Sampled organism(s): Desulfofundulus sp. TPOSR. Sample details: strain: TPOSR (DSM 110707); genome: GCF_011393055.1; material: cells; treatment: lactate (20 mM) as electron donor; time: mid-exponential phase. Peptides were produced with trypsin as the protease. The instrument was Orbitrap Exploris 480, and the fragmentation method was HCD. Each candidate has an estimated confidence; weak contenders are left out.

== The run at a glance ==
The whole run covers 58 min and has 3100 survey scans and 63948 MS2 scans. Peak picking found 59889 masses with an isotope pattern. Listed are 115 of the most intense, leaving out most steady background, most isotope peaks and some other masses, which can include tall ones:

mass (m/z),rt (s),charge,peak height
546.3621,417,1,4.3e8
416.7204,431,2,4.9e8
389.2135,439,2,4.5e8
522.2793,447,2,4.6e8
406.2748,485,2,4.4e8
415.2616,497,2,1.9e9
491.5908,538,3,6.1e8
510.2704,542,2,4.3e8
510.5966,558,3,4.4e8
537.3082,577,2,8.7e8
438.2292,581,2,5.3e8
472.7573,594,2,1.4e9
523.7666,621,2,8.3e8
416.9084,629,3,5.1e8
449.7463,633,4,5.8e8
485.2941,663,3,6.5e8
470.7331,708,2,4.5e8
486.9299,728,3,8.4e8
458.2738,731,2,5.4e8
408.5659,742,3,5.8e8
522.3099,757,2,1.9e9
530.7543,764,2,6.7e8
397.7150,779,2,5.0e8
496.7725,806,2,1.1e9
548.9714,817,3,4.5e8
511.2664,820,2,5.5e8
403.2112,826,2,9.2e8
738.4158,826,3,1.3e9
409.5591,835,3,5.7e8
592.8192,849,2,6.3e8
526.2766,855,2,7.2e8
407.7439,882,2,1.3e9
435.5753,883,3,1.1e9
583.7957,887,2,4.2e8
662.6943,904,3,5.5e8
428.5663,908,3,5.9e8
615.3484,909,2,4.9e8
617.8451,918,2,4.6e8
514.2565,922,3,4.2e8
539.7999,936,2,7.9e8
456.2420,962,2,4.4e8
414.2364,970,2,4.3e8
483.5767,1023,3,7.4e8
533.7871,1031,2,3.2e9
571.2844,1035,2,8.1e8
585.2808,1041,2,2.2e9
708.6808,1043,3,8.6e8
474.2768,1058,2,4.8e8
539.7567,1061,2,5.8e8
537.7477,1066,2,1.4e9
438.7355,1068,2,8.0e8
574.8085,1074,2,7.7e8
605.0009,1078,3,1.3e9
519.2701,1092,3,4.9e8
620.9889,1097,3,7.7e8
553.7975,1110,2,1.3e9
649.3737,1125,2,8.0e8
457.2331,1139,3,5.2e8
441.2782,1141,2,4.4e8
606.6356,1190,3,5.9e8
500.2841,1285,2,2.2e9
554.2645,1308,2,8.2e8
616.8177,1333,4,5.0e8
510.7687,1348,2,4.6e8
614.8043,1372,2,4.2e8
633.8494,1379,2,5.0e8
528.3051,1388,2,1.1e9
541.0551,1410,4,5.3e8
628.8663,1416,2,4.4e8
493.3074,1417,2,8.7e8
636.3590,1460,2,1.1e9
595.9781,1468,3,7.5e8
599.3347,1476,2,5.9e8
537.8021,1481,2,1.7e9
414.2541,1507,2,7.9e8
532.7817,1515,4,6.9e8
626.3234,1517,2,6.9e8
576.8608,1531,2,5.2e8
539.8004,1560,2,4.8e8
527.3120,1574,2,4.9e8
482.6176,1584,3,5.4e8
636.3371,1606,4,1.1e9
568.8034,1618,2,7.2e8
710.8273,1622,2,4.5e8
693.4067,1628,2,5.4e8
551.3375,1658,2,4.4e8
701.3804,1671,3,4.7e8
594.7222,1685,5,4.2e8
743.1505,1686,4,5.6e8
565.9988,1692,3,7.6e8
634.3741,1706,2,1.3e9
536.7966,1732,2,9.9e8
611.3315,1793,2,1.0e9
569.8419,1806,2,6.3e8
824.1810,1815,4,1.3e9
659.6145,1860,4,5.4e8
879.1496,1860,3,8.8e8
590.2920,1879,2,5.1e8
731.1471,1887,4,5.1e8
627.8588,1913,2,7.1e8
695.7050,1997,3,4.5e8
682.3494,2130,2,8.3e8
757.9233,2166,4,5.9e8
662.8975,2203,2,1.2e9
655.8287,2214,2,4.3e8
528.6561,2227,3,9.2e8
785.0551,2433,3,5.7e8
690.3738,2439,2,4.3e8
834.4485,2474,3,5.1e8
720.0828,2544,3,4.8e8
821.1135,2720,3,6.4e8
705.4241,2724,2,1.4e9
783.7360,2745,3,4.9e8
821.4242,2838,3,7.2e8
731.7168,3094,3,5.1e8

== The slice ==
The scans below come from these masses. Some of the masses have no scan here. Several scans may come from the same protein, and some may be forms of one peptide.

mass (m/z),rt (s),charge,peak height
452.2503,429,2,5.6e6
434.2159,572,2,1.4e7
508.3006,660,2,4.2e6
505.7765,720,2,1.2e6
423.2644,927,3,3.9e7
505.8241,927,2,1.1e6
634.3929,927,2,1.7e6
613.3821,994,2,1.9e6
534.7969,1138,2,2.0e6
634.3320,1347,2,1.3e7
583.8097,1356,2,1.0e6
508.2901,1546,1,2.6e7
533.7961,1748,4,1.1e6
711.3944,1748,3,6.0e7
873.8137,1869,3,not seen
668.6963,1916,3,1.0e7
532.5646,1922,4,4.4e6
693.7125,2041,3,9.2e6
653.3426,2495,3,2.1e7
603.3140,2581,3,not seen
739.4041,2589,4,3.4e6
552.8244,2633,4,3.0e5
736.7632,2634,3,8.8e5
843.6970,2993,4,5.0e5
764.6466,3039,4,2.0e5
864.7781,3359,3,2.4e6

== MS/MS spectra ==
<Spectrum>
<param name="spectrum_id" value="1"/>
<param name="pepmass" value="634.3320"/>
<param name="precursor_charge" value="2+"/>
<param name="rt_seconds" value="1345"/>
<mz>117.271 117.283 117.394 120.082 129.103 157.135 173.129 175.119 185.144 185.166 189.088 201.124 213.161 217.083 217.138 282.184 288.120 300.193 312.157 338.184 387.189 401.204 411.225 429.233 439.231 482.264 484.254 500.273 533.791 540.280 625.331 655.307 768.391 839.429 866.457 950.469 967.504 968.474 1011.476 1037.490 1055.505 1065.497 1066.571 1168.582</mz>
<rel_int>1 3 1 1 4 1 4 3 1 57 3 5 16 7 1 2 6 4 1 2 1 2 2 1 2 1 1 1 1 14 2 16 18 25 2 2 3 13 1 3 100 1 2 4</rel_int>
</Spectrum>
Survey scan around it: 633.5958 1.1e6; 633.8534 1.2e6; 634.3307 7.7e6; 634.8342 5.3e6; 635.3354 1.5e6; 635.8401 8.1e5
Proposed peptides:
1) VISEALDTTYR	very high
Protein: Diadenosine tetraphosphate (Ap4A) hydrolase (SAMN02745219_00190, A0A1M6ALH2, Desulfofundulus thermosubterraneus)
Marked peaks:
mz,ion
173.129,int IS-CO
175.119,y1
185.166,a2
189.088,int SE-CO
201.124,int IS
213.161,b2
217.083,int SE
282.184,b3-H2O
288.120,int SEA
300.193,b3
338.184,y2
401.204,int ISEA
411.225,b4-H2O
429.233,b4
439.231,y3
482.264,b5-H2O
500.273,b5
540.280,y4
625.331,p-H2O++
655.307,y5
768.391,y6
839.429,y7
950.469,y8-H2O
968.474,y8
1037.490,y9-H2O
1055.505,y9
1168.582,y10

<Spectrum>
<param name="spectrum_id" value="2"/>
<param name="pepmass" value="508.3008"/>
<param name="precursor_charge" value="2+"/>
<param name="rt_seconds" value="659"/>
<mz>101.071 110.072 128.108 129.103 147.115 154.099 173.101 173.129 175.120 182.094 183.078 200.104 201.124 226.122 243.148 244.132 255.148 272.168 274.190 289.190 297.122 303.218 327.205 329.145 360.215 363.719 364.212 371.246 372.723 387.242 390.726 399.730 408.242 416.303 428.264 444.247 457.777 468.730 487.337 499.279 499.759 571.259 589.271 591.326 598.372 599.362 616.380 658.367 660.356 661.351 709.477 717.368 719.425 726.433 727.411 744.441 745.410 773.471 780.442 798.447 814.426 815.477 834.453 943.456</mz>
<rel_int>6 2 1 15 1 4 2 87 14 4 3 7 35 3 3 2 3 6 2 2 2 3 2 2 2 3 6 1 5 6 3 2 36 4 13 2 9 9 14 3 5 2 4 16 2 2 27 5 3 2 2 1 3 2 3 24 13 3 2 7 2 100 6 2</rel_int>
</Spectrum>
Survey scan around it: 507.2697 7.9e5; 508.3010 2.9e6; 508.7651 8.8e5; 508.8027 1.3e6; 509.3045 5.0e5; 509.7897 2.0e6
Proposed peptides:
1) TVAQEALKR	very high
Protein: ATP-dependent Clp protease ATP-binding subunit ClpX (clpX, A0A1M6IYF7, Desulfofundulus thermosubterraneus)
Marked peaks:
mz,ion
101.071,imm(Q)
173.129,a2
175.120,y1
200.104,int AQ
201.124,b2
303.218,y2
329.145,int AQE
363.719,y6-H2O++
364.212,y6-NH3++
372.723,y6++
399.730,y7-NH3++
408.242,y7++
416.303,y3
457.777,y8++
487.337,y4
598.372,y5-H2O
616.380,y5
726.433,y6-H2O
727.411,y6-NH3
744.441,y6
798.447,y7-NH3
815.477,y7

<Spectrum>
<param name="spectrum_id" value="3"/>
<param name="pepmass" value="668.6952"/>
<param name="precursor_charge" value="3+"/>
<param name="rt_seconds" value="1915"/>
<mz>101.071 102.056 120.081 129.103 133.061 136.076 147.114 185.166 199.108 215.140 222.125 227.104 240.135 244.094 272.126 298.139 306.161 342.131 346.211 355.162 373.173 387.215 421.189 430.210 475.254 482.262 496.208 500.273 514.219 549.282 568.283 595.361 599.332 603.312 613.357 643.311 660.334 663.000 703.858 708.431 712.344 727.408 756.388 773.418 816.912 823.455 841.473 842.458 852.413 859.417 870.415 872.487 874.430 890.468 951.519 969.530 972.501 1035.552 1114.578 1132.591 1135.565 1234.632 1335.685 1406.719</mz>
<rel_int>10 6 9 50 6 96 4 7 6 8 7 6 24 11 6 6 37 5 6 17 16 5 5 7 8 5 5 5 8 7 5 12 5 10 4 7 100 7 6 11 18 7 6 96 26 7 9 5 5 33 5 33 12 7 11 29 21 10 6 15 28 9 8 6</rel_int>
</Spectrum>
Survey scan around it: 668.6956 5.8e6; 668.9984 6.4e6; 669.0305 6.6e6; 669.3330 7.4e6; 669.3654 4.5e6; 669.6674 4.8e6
Proposed peptides:
1) EIKEILDQYVIGQEQAK	very high
Protein: ATP-dependent Clp protease ATP-binding subunit ClpX (clpX, A0A1M6IYF7, Desulfofundulus thermosubterraneus)
Marked peaks:
mz,ion
101.071,imm(Q)
102.056,a1
129.103,y1-H2O
136.076,imm(Y)
147.114,y1
215.140,a2
244.094,int DQ
346.211,y3
387.215,y7++
475.254,y4
482.262,b4-H2O
500.273,b4
603.312,y5
613.357,b5
643.311,y6-NH3
660.334,y6
708.431,b6-H2O
756.388,y7-NH3
773.418,y7
823.455,b7-H2O
841.473,b7
872.487,y8
951.519,b8-H2O
969.530,b8
1035.552,y9
1114.578,b9-H2O
1132.591,b9
Apparently also in the isolation window: EKDPEATVYIFYKDMR, charge 3, m/z 669.00; its peaks: y2 306.161, b3 373.173, y3 421.189, y4 549.282, y5 712.344, y6 859.417, y7 972.501, y8 1135.565, y9 1234.632, y10 1335.685, y11 1406.719

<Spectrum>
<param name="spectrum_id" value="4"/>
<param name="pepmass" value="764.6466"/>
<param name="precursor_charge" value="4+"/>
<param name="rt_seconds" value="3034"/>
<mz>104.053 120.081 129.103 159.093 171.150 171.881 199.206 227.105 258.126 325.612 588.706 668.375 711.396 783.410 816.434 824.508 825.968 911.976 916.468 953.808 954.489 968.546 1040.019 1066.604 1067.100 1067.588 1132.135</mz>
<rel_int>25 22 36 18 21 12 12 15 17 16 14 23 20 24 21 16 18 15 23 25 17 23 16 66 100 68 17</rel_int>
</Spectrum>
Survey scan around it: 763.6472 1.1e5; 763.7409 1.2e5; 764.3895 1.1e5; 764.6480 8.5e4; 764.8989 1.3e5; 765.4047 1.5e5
Proposed peptides:
1) WAGDTNFMPVLGDVRVISEALDTTYRK as its M+1 isotope	high
Protein: Diadenosine tetraphosphate (Ap4A) hydrolase (SAMN02745219_00190, A0A1M6ALH2, Desulfofundulus thermosubterraneus)
Marked peaks:
mz,ion
104.053,imm(M)
120.081,imm(F)
129.103,y1-H2O
159.093,imm(W)
258.126,b2
668.375,y5
711.396,y19+++
783.410,y6
825.968,y14++
911.976,y16++
968.546,y17++
1066.604,y19++
1067.100,y19++ isotope
1132.135,y20++

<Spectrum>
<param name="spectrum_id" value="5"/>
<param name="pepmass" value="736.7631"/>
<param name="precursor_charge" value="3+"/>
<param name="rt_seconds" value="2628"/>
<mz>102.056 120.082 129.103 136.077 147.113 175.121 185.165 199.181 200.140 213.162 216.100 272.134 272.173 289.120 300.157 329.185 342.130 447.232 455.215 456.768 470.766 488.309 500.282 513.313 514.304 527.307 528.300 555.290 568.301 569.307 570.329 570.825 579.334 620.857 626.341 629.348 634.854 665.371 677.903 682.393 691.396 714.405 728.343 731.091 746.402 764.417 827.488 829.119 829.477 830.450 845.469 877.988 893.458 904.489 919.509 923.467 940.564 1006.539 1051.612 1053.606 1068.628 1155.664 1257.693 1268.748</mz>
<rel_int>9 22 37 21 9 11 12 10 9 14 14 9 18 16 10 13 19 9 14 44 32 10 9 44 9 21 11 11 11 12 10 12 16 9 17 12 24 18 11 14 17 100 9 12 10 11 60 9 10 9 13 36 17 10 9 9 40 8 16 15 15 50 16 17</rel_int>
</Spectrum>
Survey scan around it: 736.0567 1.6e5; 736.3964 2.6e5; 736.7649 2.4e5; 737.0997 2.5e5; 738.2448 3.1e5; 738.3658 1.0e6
Proposed peptides:
1) RDQKIGEILSQILPEDLLK	very high
Protein: ATP-dependent Clp protease ATP-binding subunit ClpX (clpX, A0A1M6IYF7, Desulfofundulus thermosubterraneus)
Marked peaks:
mz,ion
102.056,imm(E)
129.103,y1-H2O
147.113,y1
216.100,int SQ
272.134,b2
300.157,int IGE
329.185,int LSQ
342.130,int PED
455.215,int LPED
470.766,b8++
488.309,y4
527.307,b9++
568.301,int PEDLL
570.825,b10++
626.341,b11-NH3++
634.854,b11++
682.393,b12-H2O++
691.396,b12++
714.405,y6
731.091,p-NH3+++
827.488,y7
940.564,y8
1051.612,y9-NH3
1053.606,b9
1068.628,y9
1155.664,y10
1268.748,y11

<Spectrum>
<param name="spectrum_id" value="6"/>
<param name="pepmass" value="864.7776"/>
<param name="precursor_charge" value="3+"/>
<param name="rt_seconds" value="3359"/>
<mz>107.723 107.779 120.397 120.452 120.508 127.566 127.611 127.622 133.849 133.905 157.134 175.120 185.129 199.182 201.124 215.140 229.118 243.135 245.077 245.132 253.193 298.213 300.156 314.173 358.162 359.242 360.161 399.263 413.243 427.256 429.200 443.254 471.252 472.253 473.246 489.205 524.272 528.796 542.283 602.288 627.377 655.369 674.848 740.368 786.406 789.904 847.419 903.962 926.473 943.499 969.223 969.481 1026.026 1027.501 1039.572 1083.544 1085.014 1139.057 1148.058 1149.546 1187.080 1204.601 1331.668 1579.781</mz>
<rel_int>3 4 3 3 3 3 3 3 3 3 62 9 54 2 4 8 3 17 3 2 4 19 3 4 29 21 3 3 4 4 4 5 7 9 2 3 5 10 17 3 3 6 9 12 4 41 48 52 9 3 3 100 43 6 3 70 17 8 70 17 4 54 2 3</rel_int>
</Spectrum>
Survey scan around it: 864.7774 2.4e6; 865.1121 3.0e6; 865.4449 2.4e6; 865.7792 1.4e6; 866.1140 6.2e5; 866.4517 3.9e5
Proposed peptides:
1) AILEDIMLDVMYEIPS(+27.99)REDIAK	moderate
Protein: ATP-dependent Clp protease ATP-binding subunit ClpX (clpX, A0A1M6IYF7, Desulfofundulus thermosubterraneus), if the peptide is right
Marked peaks:
mz,ion
157.134,a2
185.129,b2
201.124,y2-NH3
215.140,int LE-CO
243.135,int LE
245.077,int ED
245.132,int IM
298.213,b3
300.156,int DIA
358.162,int LED
360.161,int DIM
399.263,a4
427.256,b4
429.200,int EDIA
471.252,int ILED
472.253,y8++
473.246,int DIML
489.205,int EDIM
524.272,b5-H2O
528.796,y9++
542.283,b5
627.377,a6
655.369,b6
674.848,y11++
740.368,y12++
786.406,b7
789.904,y13++
847.419,y14++
903.962,y15++
926.473,y8-NH3
943.499,y8
969.481,y16++
1026.026,y17++
1039.572,y9-NH3
1083.544,y18++
1139.057,y19-H2O++
1148.058,y19++
1204.601,y20++
1331.668,y11-NH3

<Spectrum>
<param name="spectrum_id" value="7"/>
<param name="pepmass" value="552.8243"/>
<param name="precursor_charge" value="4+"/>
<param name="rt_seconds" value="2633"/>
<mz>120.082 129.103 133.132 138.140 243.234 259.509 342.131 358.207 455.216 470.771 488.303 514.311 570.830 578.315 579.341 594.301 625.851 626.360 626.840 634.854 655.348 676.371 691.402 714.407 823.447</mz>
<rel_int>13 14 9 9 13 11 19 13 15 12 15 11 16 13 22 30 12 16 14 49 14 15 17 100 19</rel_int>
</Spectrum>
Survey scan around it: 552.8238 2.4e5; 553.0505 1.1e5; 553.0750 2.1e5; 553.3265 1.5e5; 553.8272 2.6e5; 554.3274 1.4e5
The same neutral mass as scan 5, in a different charge state and at about the same time. The peaks in common include that scan's b8++, b10++, b11++, b12++, y4 and y6.
Proposed peptides:
1) RDQKIGEILSQILPEDLLK	high
Protein: ATP-dependent Clp protease ATP-binding subunit ClpX (clpX, A0A1M6IYF7, Desulfofundulus thermosubterraneus)
Marked peaks:
mz,ion
129.103,y1-H2O
342.131,int PED
455.216,int LPED
470.771,b8++
488.303,y4
570.830,b10++
625.851,b11-H2O++
626.360,y11-NH3++
634.854,b11++
691.402,b12++
714.407,y6

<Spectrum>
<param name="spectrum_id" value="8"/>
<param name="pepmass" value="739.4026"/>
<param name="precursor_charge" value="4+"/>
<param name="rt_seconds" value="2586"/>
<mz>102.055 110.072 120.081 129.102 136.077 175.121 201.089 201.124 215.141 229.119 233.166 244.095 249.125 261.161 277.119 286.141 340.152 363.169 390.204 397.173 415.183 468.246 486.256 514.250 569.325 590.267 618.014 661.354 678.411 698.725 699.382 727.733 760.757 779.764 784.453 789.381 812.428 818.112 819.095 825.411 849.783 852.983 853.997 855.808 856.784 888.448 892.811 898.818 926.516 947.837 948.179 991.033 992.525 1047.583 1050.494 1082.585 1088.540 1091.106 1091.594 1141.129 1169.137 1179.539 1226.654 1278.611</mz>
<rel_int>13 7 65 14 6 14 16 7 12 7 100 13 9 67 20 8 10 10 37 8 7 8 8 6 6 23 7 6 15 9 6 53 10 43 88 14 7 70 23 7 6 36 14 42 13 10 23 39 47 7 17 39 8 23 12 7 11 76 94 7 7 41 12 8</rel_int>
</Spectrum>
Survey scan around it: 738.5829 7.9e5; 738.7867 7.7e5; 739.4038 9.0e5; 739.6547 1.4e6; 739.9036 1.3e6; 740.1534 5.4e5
Proposed peptides:
1) LFELDGVSLEFHPDALRTVAQEALKR	very high
Protein: ATP-dependent Clp protease ATP-binding subunit ClpX (clpX, A0A1M6IYF7, Desulfofundulus thermosubterraneus)
Marked peaks:
mz,ion
102.055,imm(E)
110.072,imm(H)
120.081,imm(F)
175.121,y1
201.089,int EA
201.124,int SL
229.119,int LD
233.166,a2
249.125,int FE-CO
261.161,b2
277.119,int FE
286.141,int LDG
390.204,b3
415.183,int ELDG
618.014,y16+++
678.411,y12++
698.725,y18+++
727.733,y19+++
760.757,y20+++
779.764,y21+++
784.453,y14++
818.112,y22+++
852.983,y15++
855.808,y23+++
898.818,y24+++
926.516,y16++
947.837,y25+++
948.179,y25+++ isotope
991.033,y17++
1047.583,y18++
1082.585,y19-NH3++
1091.106,y19++
1169.137,y21++
1226.654,y22++

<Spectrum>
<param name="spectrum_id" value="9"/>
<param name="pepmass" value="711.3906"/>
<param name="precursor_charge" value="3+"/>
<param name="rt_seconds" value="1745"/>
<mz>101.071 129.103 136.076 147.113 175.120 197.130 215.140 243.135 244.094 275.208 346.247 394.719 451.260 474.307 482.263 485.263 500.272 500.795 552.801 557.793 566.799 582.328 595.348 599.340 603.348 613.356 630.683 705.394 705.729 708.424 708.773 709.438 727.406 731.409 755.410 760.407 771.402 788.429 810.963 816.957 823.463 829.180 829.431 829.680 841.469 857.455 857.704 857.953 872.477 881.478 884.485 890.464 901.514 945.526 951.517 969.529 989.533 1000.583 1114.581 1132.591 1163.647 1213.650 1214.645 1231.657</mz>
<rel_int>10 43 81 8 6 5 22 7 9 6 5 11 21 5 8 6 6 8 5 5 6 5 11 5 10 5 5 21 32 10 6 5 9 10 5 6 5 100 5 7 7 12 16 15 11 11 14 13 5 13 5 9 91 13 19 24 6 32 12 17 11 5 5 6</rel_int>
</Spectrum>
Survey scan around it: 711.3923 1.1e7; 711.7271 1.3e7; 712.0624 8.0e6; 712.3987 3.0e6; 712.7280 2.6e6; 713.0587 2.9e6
Relative to scan 3, the neutral mass is about 128.09 Da heavier. Shared peaks include that scan's b4, b5, b7, b8, b9 and y1. Moved by the same mass: scan 3's y3 to 474.307 (y4 here), y4 to 603.348 (y5 here), y5 to 731.409 (y6 here), y6 to 788.429 (y7 here), y7 to 901.514 (y8 here).
Proposed peptides:
1) EIKEILDQYVIGQEQAKK	high
Protein: ATP-dependent Clp protease ATP-binding subunit ClpX (clpX, A0A1M6IYF7, Desulfofundulus thermosubterraneus)
Marked peaks:
mz,ion
101.071,imm(Q)
129.103,y1-H2O
136.076,imm(Y)
147.113,y1
215.140,a2
243.135,b2
244.094,int DQ
275.208,y2
346.247,y3
394.719,y7++
451.260,y8++
474.307,y4
482.263,b4-H2O
485.263,b8++
500.272,b4
500.795,y9++
557.793,b9-H2O++
566.799,b9++
582.328,y10++
595.348,b5-H2O
603.348,y5
613.356,b5
630.683,y16+++
705.394,p-H2O+++
705.729,p-H2O+++ isotope
708.424,b6-H2O
731.409,y6
760.407,y13++
771.402,y7-NH3
788.429,y7
816.957,y14++
823.463,b7-H2O
841.469,b7
872.477,y15-H2O++
881.478,y15++
884.485,y8-NH3
901.514,y8
945.526,y16++
951.517,b8-H2O
969.529,b8
1000.583,y9
1114.581,b9-H2O
1132.591,b9
1163.647,y10
1213.650,b10-H2O
1214.645,b10-NH3
1231.657,b10

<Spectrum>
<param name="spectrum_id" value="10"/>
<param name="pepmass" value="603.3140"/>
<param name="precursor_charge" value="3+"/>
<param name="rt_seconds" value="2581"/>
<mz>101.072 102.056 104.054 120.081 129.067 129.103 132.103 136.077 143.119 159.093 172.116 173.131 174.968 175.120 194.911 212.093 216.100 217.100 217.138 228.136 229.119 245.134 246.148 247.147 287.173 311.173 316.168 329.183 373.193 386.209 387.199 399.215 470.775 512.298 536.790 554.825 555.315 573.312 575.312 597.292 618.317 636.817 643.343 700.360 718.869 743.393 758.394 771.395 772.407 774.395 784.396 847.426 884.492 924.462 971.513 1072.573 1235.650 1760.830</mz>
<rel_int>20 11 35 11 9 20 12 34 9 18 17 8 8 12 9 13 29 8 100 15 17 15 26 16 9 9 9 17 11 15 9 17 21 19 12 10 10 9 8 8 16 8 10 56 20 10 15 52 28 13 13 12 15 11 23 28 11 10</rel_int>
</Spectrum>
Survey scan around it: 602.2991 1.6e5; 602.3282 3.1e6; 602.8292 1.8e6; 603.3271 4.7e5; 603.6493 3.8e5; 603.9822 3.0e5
Proposed peptides:
1) MIQSIYTSLAGMLSHR	very high
Protein: Flagellar hook protein FlgE (SAMN02745219_01578, A0A1M6FWZ1, Desulfofundulus thermosubterraneus)
Marked peaks:
mz,ion
101.072,imm(Q)
104.054,imm(M)
129.067,int AG
136.077,imm(Y)
175.120,y1
216.100,int QS
217.138,a2
245.134,b2
311.173,int IQS-H2O
329.183,int IQS
373.193,b3
386.209,y7++
399.215,y3
512.298,y4
536.790,y10++
573.312,b5
618.317,y11++
643.343,y5
700.360,y6
771.395,y7
884.492,y8
924.462,b8
971.513,y9
1072.573,y10
1235.650,y11

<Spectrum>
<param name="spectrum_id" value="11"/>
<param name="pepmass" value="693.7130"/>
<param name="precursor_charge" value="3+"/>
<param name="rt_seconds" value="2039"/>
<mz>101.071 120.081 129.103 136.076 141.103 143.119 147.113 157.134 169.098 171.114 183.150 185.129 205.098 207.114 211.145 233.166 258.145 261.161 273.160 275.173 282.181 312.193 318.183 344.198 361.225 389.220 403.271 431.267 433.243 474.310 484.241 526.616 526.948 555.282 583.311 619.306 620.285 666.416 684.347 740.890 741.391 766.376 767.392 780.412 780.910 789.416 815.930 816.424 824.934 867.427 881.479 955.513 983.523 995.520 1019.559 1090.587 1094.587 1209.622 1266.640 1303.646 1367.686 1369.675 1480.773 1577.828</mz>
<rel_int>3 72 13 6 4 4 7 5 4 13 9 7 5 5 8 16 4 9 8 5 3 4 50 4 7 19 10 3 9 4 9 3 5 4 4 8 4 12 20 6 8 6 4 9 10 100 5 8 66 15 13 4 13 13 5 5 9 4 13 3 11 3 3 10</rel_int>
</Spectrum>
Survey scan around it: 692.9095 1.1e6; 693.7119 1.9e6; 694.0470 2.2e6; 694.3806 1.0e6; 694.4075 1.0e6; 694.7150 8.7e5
Proposed peptides:
1) IGFIAPLTGDVKTFGESAQK	very high
Protein: Amino acid/amide ABC transporter substrate-binding protein, HAAT family (SAMN02745219_00937, A0A1M6DJ32, Desulfofundulus thermosubterraneus)
Marked peaks:
mz,ion
101.071,imm(Q)
120.081,imm(F)
129.103,y1-H2O
141.103,int AP-CO
143.119,a2
147.113,y1
157.134,int IA-CO
169.098,int AP
171.114,b2
183.150,int PL-CO
185.129,int IA
205.098,int GF
211.145,int PL
233.166,int FI-CO
258.145,y2-NH3
261.161,int FI
275.173,y2
282.181,int IAP
312.193,int PLT
318.183,b3
389.220,int GFIA
403.271,a4
431.267,b4
433.243,y4
484.241,int PLTGD
583.311,int PLTGDV
619.306,y6
684.347,y13++
740.890,y14++
741.391,y14++ isotope
766.376,y7
780.412,y15-H2O++
780.910,y15-H2O++ isotope
789.416,y15++
815.930,y16-H2O++
816.424,y16-NH3++
824.934,y16++
867.427,y8
881.479,y17++
983.523,y19++
995.520,y9
1094.587,y10
1209.622,y11
1266.640,y12
1367.686,y13
1480.773,y14
1577.828,y15

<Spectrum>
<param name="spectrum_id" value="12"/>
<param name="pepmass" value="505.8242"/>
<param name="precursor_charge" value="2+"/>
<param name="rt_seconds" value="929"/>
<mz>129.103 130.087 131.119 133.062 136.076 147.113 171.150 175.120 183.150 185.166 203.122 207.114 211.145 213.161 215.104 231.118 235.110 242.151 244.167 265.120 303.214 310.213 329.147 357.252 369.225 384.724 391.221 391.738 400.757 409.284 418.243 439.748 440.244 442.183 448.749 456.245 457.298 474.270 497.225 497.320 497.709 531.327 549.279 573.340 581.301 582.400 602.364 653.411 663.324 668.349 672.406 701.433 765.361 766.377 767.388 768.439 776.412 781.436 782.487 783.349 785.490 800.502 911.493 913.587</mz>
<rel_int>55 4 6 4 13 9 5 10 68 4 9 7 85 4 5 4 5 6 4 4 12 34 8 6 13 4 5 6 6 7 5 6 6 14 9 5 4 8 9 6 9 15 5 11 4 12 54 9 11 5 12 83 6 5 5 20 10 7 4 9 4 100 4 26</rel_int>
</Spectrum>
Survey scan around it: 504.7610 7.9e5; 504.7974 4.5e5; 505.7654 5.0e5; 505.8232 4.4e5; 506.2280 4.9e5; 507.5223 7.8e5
Proposed peptides:
1) PLVVALDRK	very high
Protein: ATP-dependent Clp protease ATP-binding subunit ClpX (clpX, A0A1M6IYF7, Desulfofundulus thermosubterraneus)
Marked peaks:
mz,ion
129.103,y1-H2O
130.087,y1-NH3
147.113,y1
183.150,a2
185.166,int LV-CO
211.145,b2
213.161,int LV
303.214,y2
310.213,b3
400.757,y7++
409.284,b4
418.243,y3
457.298,y8++
531.327,y4
602.364,y5
701.433,y6
782.487,y7-H2O
800.502,y7
913.587,y8

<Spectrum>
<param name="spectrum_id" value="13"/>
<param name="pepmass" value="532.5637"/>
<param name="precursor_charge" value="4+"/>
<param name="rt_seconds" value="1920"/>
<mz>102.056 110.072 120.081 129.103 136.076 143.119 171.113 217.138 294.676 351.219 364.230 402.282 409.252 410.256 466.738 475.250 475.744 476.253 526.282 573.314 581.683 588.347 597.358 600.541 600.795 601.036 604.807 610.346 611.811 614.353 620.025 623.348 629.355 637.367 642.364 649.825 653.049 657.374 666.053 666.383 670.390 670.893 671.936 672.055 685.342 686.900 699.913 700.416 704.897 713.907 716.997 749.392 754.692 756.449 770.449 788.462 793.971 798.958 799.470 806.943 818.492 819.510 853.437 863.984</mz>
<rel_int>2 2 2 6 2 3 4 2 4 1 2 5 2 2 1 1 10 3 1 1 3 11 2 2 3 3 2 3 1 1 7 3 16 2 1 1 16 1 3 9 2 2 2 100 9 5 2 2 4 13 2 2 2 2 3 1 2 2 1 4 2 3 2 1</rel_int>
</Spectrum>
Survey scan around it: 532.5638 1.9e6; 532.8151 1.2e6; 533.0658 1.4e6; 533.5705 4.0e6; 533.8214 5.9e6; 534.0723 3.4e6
Proposed peptides:
1) LGVDRTLVSRLESLGEVRK	very high
Protein: Transcriptional regulator (GFC01_06855, A0A6N7IR25, Desulfofundulus thermobenzoicus)
Marked peaks:
mz,ion
102.056,imm(E)
129.103,y1-H2O
143.119,a2
171.113,b2
294.676,y5++
351.219,y6++
402.282,y3
581.683,y15+++
588.347,y5
597.358,b11-NH3++
620.025,y16+++
637.367,y11++
642.364,b6
653.049,y17+++
670.390,b12++
670.893,b12++ isotope
672.055,y18+++
686.900,y12++
704.897,b13-H2O++
713.907,b13++
770.449,b14++
788.462,y7
793.971,y14++
798.958,b15++

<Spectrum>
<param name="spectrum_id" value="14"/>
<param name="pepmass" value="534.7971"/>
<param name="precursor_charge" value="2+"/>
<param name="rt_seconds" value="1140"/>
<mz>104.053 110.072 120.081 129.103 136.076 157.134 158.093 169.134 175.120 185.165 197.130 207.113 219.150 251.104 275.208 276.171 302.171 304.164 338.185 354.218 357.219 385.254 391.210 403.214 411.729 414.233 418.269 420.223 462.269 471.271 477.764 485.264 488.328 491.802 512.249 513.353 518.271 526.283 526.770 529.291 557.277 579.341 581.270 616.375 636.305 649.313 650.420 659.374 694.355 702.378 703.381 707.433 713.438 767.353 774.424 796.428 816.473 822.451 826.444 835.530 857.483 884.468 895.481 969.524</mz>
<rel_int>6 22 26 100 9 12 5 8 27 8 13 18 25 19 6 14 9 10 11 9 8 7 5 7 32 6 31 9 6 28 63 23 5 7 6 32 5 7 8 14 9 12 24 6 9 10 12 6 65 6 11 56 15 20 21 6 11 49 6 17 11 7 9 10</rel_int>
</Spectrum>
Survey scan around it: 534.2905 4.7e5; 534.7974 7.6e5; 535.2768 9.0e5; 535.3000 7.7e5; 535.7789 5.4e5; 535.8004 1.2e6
Proposed peptides:
1) VFKLNEYR	very high
Protein: Sodium-dependent dicarboxylate transporter SdcS (SAMN02745219_02832, A0A1M6KAW5, Desulfofundulus thermosubterraneus)
Marked peaks:
mz,ion
120.081,imm(F)
136.076,imm(Y)
158.093,y1-NH3
175.120,y1
219.150,a2
338.185,y2
403.214,y6-NH3++
411.729,y6++
485.264,y7++
488.328,b4
526.283,p-NH3++
581.270,y4
694.355,y5
822.451,y6
969.524,y7

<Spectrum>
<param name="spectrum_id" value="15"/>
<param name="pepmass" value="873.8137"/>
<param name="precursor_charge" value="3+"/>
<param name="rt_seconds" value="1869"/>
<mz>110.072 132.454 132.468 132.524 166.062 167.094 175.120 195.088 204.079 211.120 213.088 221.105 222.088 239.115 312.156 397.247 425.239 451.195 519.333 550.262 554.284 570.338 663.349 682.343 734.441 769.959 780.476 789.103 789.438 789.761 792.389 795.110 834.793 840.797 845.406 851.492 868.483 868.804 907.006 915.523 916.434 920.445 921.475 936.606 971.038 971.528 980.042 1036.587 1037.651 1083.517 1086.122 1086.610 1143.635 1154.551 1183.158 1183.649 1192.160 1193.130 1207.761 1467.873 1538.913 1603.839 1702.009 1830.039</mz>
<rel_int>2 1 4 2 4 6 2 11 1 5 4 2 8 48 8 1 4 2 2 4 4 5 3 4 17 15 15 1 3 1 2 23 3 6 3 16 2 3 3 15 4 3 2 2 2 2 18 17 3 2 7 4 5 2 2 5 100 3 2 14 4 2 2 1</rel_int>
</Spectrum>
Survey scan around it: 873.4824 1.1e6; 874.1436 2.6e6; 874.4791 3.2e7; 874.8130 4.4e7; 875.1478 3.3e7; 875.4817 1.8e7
Proposed peptides: not identified

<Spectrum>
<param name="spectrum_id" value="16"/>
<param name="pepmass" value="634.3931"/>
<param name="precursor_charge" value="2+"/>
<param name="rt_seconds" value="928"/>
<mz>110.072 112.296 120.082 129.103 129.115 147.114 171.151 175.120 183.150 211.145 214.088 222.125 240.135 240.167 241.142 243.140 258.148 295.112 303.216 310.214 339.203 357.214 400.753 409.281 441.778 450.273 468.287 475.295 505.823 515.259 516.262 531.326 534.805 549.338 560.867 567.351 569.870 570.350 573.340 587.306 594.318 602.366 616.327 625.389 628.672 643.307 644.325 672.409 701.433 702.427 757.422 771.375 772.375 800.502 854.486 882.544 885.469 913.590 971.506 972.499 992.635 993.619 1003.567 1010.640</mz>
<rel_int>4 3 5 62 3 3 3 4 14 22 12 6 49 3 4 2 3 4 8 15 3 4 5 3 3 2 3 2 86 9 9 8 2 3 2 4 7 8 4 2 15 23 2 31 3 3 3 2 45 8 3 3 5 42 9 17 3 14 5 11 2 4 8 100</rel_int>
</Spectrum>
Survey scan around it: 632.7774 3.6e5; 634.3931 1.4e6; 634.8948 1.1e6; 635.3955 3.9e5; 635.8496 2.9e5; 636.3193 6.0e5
Compared with scan 12, this peptide measures about 257.14 Da heavier. Shared peaks include scan 12's y1, y2, y4, y5, y6, y7, y7++ and y8. Moved by the same mass: scan 12's b2 to 468.287 (b4 here), b3 to 567.351 (b5 here).
Proposed peptides:
1) EKPLVVALDRK	very high
Protein: ATP-dependent Clp protease ATP-binding subunit ClpX (clpX, A0A1M6IYF7, Desulfofundulus thermosubterraneus)
Marked peaks:
mz,ion
129.103,y1-H2O
129.115,imm(R)
147.114,y1
183.150,int PL-CO
211.145,int PL
240.135,b2-H2O
258.148,b2
303.216,y2
310.214,int PLV
400.753,y7++
409.281,int PLVV
450.273,b4-H2O
468.287,b4
505.823,y9++
531.326,y4
549.338,b5-H2O
560.867,y10-H2O++
567.351,b5
569.870,y10++
602.366,y5
625.389,p-H2O++
701.433,y6
800.502,y7
913.590,y8
992.635,y9-H2O
993.619,y9-NH3
1010.640,y9

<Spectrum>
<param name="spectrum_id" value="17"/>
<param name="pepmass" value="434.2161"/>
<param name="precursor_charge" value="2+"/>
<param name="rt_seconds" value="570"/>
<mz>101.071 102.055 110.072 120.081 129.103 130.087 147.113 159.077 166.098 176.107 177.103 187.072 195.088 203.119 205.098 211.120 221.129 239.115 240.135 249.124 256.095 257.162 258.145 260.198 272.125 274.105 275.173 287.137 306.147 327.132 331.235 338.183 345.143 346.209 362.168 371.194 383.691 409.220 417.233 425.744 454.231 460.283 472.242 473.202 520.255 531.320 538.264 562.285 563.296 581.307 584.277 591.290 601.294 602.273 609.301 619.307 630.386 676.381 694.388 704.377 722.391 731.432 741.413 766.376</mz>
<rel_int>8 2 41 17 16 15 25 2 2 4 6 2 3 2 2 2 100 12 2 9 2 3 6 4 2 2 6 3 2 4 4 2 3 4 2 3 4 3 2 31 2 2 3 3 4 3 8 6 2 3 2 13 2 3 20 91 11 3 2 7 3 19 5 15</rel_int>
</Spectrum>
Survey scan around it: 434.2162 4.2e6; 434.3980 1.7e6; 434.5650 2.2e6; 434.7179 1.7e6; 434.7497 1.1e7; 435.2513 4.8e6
Compared with scan 11, the neutral mass is about 1211.70 Da lighter. Shared peaks include scan 11's y1, y2, y6 and y7.
Proposed peptides:
1) TFGESAQK	very high
Protein: Amino acid/amide ABC transporter substrate-binding protein, HAAT family (SAMN02745219_00937, A0A1M6DJ32, Desulfofundulus thermosubterraneus)
Marked peaks:
mz,ion
101.071,imm(Q)
102.055,imm(E)
120.081,imm(F)
129.103,y1-H2O
130.087,y1-NH3
147.113,y1
159.077,int SA
177.103,int FG-CO
187.072,int GE
205.098,int FG
221.129,a2
249.124,b2
256.095,int GES-H2O
257.162,y2-H2O
258.145,y2-NH3
274.105,int GES
275.173,y2
287.137,int SAQ
306.147,b3
345.143,int GESA
346.209,y3
383.691,y7++
562.285,y5
601.294,y6-H2O
619.307,y6
766.376,y7

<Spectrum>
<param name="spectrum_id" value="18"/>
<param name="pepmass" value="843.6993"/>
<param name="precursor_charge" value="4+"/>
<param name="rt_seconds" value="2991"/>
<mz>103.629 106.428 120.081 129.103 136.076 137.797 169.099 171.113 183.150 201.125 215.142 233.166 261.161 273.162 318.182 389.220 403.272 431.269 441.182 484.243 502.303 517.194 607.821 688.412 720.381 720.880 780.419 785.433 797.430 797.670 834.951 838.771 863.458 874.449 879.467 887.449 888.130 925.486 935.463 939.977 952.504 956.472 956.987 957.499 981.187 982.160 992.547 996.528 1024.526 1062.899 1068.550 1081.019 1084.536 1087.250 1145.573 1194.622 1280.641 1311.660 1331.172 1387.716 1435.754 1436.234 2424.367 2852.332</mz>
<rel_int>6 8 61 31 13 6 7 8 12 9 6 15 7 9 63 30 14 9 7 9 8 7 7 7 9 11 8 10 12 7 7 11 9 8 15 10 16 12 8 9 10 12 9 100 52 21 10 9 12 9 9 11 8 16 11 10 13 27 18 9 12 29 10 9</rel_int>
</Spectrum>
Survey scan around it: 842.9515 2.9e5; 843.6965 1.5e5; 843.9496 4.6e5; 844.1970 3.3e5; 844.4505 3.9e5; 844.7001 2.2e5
Relative to scan 11, the neutral mass is about 1292.65 Da heavier. Recurring here: scan 11's b2, b3 and b4. Shifted by that mass, divided by the ion's charge: scan 11's y15++ to 1435.754 (y27++ here).
Proposed peptides:
1) IGFIAPLTGDVKTFGESAQKGFDLALEQAGYK	high
Protein: Amino acid/amide ABC transporter substrate-binding protein, HAAT family (SAMN02745219_00937, A0A1M6DJ32, Desulfofundulus thermosubterraneus)
Marked peaks:
mz,ion
120.081,imm(F)
129.103,y1-H2O
136.076,imm(Y)
169.099,int AP
171.113,b2
215.142,int LT
233.166,int FI-CO
261.161,int FI
318.182,b3
389.220,int GFIA
403.272,a4
431.269,b4
484.243,int PLTGD
502.303,b5
720.381,y13++
720.880,y13++ isotope
863.458,y16++
879.467,y8
887.449,y25+++
956.472,y18++
957.499,y27+++
981.187,y28+++
992.547,y9
1311.660,y12
1435.754,y27++

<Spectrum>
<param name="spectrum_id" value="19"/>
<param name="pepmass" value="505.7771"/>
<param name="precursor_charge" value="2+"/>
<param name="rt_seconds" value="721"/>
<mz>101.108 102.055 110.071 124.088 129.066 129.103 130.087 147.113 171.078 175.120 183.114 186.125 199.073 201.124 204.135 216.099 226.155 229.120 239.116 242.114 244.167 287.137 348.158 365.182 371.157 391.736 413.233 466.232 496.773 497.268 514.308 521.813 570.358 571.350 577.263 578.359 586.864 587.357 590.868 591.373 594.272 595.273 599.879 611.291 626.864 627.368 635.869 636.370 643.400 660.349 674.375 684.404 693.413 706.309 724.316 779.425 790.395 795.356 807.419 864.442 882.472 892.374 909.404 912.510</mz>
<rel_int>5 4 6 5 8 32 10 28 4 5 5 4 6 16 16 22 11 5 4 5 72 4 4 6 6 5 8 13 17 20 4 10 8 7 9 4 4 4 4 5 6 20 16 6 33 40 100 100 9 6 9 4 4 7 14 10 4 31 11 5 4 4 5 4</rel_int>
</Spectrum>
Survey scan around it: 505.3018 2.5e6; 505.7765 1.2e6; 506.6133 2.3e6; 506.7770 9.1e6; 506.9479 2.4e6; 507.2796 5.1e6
Proposed peptides:
1) QYRYPVGK	high
Protein: ADP-ribose pyrophosphatase (SAMN02745219_03176, A0A1M6LKS8, Desulfofundulus thermosubterraneus)
Marked peaks:
mz,ion
101.108,imm(K)
129.103,y1-H2O
130.087,y1-NH3
147.113,y1
186.125,y2-H2O
204.135,y2
496.773,p-H2O++
497.268,p-NH3++
594.272,b4-NH3
611.291,b4
779.425,a6
790.395,b6-NH3
807.419,b6
864.442,b7

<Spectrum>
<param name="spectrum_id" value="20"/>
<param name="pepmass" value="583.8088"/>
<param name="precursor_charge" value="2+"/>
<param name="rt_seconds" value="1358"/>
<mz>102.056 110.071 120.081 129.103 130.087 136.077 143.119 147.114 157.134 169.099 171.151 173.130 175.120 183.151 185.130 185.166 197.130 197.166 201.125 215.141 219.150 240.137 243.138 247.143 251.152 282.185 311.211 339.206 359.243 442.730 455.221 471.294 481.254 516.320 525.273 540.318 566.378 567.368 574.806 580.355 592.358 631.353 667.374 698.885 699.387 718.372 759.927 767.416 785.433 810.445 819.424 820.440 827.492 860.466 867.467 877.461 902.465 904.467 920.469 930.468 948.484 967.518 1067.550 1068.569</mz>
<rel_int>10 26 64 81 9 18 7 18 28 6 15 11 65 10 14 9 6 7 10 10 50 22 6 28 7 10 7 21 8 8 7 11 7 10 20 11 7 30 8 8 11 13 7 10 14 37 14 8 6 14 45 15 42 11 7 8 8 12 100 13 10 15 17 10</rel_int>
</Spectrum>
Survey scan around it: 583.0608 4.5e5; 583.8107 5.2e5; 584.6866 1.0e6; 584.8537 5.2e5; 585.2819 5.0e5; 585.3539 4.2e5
Proposed peptides:
1) VFTTSDEVLR	very high
Protein: Flagellar hook protein FlgE (SAMN02745219_01578, A0A1M6FWZ1, Desulfofundulus thermosubterraneus)
Marked peaks:
mz,ion
102.056,imm(E)
120.081,imm(F)
175.120,y1
219.150,a2
247.143,b2
516.320,y4
525.273,y9-H2O++
574.806,p-H2O++
631.353,y5
718.372,y6
819.424,y7
902.465,y8-H2O
920.469,y8
1067.550,y9

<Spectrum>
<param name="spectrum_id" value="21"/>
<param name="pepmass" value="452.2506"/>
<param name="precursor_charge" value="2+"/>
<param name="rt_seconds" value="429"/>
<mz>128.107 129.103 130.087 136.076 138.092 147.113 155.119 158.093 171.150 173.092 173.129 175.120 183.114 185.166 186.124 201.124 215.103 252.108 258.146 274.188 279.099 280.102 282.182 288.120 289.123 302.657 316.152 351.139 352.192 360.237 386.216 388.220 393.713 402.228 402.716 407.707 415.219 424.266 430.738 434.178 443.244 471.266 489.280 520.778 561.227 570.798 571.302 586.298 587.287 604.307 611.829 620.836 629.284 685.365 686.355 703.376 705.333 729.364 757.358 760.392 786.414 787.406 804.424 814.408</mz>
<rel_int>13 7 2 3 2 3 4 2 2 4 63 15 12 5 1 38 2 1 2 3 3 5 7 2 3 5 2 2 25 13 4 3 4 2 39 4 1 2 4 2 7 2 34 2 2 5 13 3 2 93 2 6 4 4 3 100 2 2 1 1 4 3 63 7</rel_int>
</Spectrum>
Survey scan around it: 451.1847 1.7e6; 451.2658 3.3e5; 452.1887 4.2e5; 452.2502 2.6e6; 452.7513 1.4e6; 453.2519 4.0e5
Proposed peptides:
1) VTVDEGKR	very high
Protein: Amino acid/amide ABC transporter substrate-binding protein, HAAT family (SAMN02745219_00937, A0A1M6DJ32, Desulfofundulus thermosubterraneus)
Marked peaks:
mz,ion
158.093,y1-NH3
173.129,a2
175.120,y1
183.114,b2-H2O
186.124,int GK
201.124,b2
215.103,int VD
282.182,b3-H2O
302.657,y5++
316.152,int TVD
352.192,y6++
360.237,y3
393.713,y7-H2O++
402.716,y7++
415.219,b4
443.244,p-H2O++
471.266,y4-H2O
489.280,y4
586.298,y5-H2O
587.287,y5-NH3
604.307,y5
685.365,y6-H2O
686.355,y6-NH3
703.376,y6
786.414,y7-H2O
804.424,y7

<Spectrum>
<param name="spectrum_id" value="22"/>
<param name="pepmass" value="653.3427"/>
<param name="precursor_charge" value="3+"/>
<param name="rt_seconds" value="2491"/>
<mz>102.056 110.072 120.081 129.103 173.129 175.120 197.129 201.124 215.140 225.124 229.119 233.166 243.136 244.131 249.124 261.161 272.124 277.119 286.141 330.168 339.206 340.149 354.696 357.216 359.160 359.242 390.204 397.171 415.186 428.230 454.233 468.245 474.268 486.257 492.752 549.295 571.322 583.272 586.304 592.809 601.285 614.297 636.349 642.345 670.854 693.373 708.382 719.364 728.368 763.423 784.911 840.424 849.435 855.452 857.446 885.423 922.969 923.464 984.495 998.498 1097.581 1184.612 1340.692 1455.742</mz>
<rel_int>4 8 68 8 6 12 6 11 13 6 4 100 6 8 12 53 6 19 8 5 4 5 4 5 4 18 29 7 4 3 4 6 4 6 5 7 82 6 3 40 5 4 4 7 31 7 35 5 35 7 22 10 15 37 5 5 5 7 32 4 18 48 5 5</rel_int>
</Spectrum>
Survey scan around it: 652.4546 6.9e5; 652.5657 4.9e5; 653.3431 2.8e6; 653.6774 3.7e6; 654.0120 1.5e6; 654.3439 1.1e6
Against scan 8, the neutral mass is about 996.58 Da lighter. Recurring here: scan 8's b2, b3 and y1. Moved by the same mass, divided by the ion's charge: scan 8's y15++ to 354.696 (y6++ here), y16++ to 428.230 (y7++ here), y17++ to 492.752 (y8++ here), y18++ to 549.295 (y9++ here), y19++ to 592.809 (y10++ here).
Proposed peptides:
1) LFELDGVSLEFHPDALR	very high
Protein: ATP-dependent Clp protease ATP-binding subunit ClpX (clpX, A0A1M6IYF7, Desulfofundulus thermosubterraneus)
Marked peaks:
mz,ion
102.056,imm(E)
110.072,imm(H)
120.081,imm(F)
173.129,int SL-CO
175.120,y1
201.124,int SL
215.140,int EL-CO
225.124,int EL-H2O
229.119,int LD
233.166,a2
243.136,int EL
244.131,int GVS
249.124,int FE-CO
261.161,b2
272.124,int DGV
277.119,int FE
286.141,int LDG
330.168,int SLE
354.696,y6++
357.216,int GVSL
359.160,int DGVS
359.242,y3
390.204,b3
415.186,int ELDG
428.230,y7++
474.268,y4
492.752,y8++
549.295,y9++
571.322,y5
592.809,y10++
642.345,y11++
670.854,y12++
708.382,y6
719.364,y13-H2O++
728.368,y13++
784.911,y14++
840.424,y15-H2O++
849.435,y15++
855.452,y7
922.969,y16++
923.464,y16++ isotope
984.495,y8
1097.581,y9
1184.612,y10
1340.692,y12
1455.742,y13

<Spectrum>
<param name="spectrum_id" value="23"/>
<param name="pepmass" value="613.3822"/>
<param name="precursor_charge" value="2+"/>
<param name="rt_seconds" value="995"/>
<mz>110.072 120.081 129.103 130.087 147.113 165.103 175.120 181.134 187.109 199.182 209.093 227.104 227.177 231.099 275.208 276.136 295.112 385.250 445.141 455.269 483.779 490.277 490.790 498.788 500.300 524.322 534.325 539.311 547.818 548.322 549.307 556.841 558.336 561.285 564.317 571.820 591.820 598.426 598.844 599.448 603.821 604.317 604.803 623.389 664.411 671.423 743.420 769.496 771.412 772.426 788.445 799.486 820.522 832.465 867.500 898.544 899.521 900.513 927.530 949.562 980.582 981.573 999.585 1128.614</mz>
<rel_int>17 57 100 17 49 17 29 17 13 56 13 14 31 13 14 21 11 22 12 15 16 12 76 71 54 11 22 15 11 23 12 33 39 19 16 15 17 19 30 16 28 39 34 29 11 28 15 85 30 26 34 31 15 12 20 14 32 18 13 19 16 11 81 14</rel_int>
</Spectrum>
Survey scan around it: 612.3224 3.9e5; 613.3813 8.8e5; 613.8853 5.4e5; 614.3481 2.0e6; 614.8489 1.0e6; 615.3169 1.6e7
Proposed peptides:
1) ILTEPKNALVK	very high
Protein: ATP-dependent Clp protease ATP-binding subunit ClpX (clpX, A0A1M6IYF7, Desulfofundulus thermosubterraneus)
Marked peaks:
mz,ion
129.103,y1-H2O
130.087,y1-NH3
147.113,y1
199.182,a2
227.177,b2
385.250,y7++
490.790,b9++
500.300,y9++
524.322,int PKNAL
548.322,y10-NH3++
556.841,y10++
623.389,int PKNALV
664.411,b6-H2O
769.496,y7
867.500,b8
898.544,y8
980.582,b9
981.573,y9-H2O
999.585,y9
Apparently also in the isolation window: VGGSQQIAVNVR, charge 2, m/z 614.35; its peaks: y1 175.120, y5 558.336, y6 671.423, y7 799.486, y11 1128.614

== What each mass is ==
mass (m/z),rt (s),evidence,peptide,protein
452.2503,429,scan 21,VTVDEGKR,"Amino acid/amide ABC transporter substrate-binding protein, HAAT family (A0A1M6DJ32)"
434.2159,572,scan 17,TFGESAQK,"Amino acid/amide ABC transporter substrate-binding protein, HAAT family (A0A1M6DJ32)"
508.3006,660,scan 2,TVAQEALKR,clpX
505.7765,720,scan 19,QYRYPVGK,ADP-ribose pyrophosphatase (A0A1M6LKS8)
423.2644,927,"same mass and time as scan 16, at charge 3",EKPLVVALDRK,clpX
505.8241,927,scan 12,PLVVALDRK,clpX
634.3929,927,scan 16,EKPLVVALDRK,clpX
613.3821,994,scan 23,ILTEPKNALVK,clpX
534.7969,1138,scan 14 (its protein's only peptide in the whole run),VFKLNEYR,Sodium-dependent dicarboxylate transporter SdcS (A0A1M6KAW5) (rests on one peptide)
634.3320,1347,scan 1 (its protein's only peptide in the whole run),VISEALDTTYR,Diadenosine tetraphosphate (Ap4A) hydrolase (A0A1M6ALH2) (rests on one peptide)
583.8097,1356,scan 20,VFTTSDEVLR,Flagellar hook protein FlgE (A0A1M6FWZ1)
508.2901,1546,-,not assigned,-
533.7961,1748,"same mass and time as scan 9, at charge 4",EIKEILDQYVIGQEQAKK,clpX
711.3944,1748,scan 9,EIKEILDQYVIGQEQAKK,clpX
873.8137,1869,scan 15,not assigned,-
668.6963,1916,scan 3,EIKEILDQYVIGQEQAK,clpX
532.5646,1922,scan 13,LGVDRTLVSRLESLGEVRK,Transcriptional regulator (A0A6N7IR25)
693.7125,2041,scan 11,IGFIAPLTGDVKTFGESAQK,"Amino acid/amide ABC transporter substrate-binding protein, HAAT family (A0A1M6DJ32)"
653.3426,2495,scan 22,LFELDGVSLEFHPDALR,clpX
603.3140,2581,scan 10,MIQSIYTSLAGMLSHR,Flagellar hook protein FlgE (A0A1M6FWZ1)
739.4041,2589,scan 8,LFELDGVSLEFHPDALRTVAQEALKR,clpX
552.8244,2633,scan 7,RDQKIGEILSQILPEDLLK,clpX
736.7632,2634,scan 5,RDQKIGEILSQILPEDLLK,clpX
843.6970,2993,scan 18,IGFIAPLTGDVKTFGESAQKGFDLALEQAGYK,"Amino acid/amide ABC transporter substrate-binding protein, HAAT family (A0A1M6DJ32)"
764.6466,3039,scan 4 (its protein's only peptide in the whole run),WAGDTNFMPVLGDVRVISEALDTTYRK as its M+1 isotope,Diadenosine tetraphosphate (Ap4A) hydrolase (A0A1M6ALH2) (rests on one peptide)
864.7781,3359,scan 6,AILEDIMLDVMYEIPS(+27.99)REDIAK (uncertain),"clpX, if the peptide is right"

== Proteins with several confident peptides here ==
- Scans 1 and 4: 2 peptides of Diadenosine tetraphosphate (Ap4A) hydrolase (SAMN02745219_00190, A0A1M6ALH2, Desulfofundulus thermosubterraneus). These scans cover residues 126-152 of its 162 residues.
- Scans 2, 3, 5, 7, 8, 9, 12, 16, 22 and 23: 9 peptides of ATP-dependent Clp protease ATP-binding subunit ClpX (clpX, A0A1M6IYF7, Desulfofundulus thermosubterraneus). These scans cover residues 63-80, 271-289, 317-327, 332-357 and 399-409 of its 416 residues. Scan 6 may belong here too.
- Scans 10 and 20: 2 peptides of Flagellar hook protein FlgE (SAMN02745219_01578, A0A1M6FWZ1, Desulfofundulus thermosubterraneus). These scans cover residues 1-16 and 259-268 of its 275 residues.
- Scans 11, 17, 18 and 21: 4 peptides of Amino acid/amide ABC transporter substrate-binding protein, HAAT family (SAMN02745219_00937, A0A1M6DJ32, Desulfofundulus thermosubterraneus). These scans cover residues 42-73 and 142-149 of its 389 residues.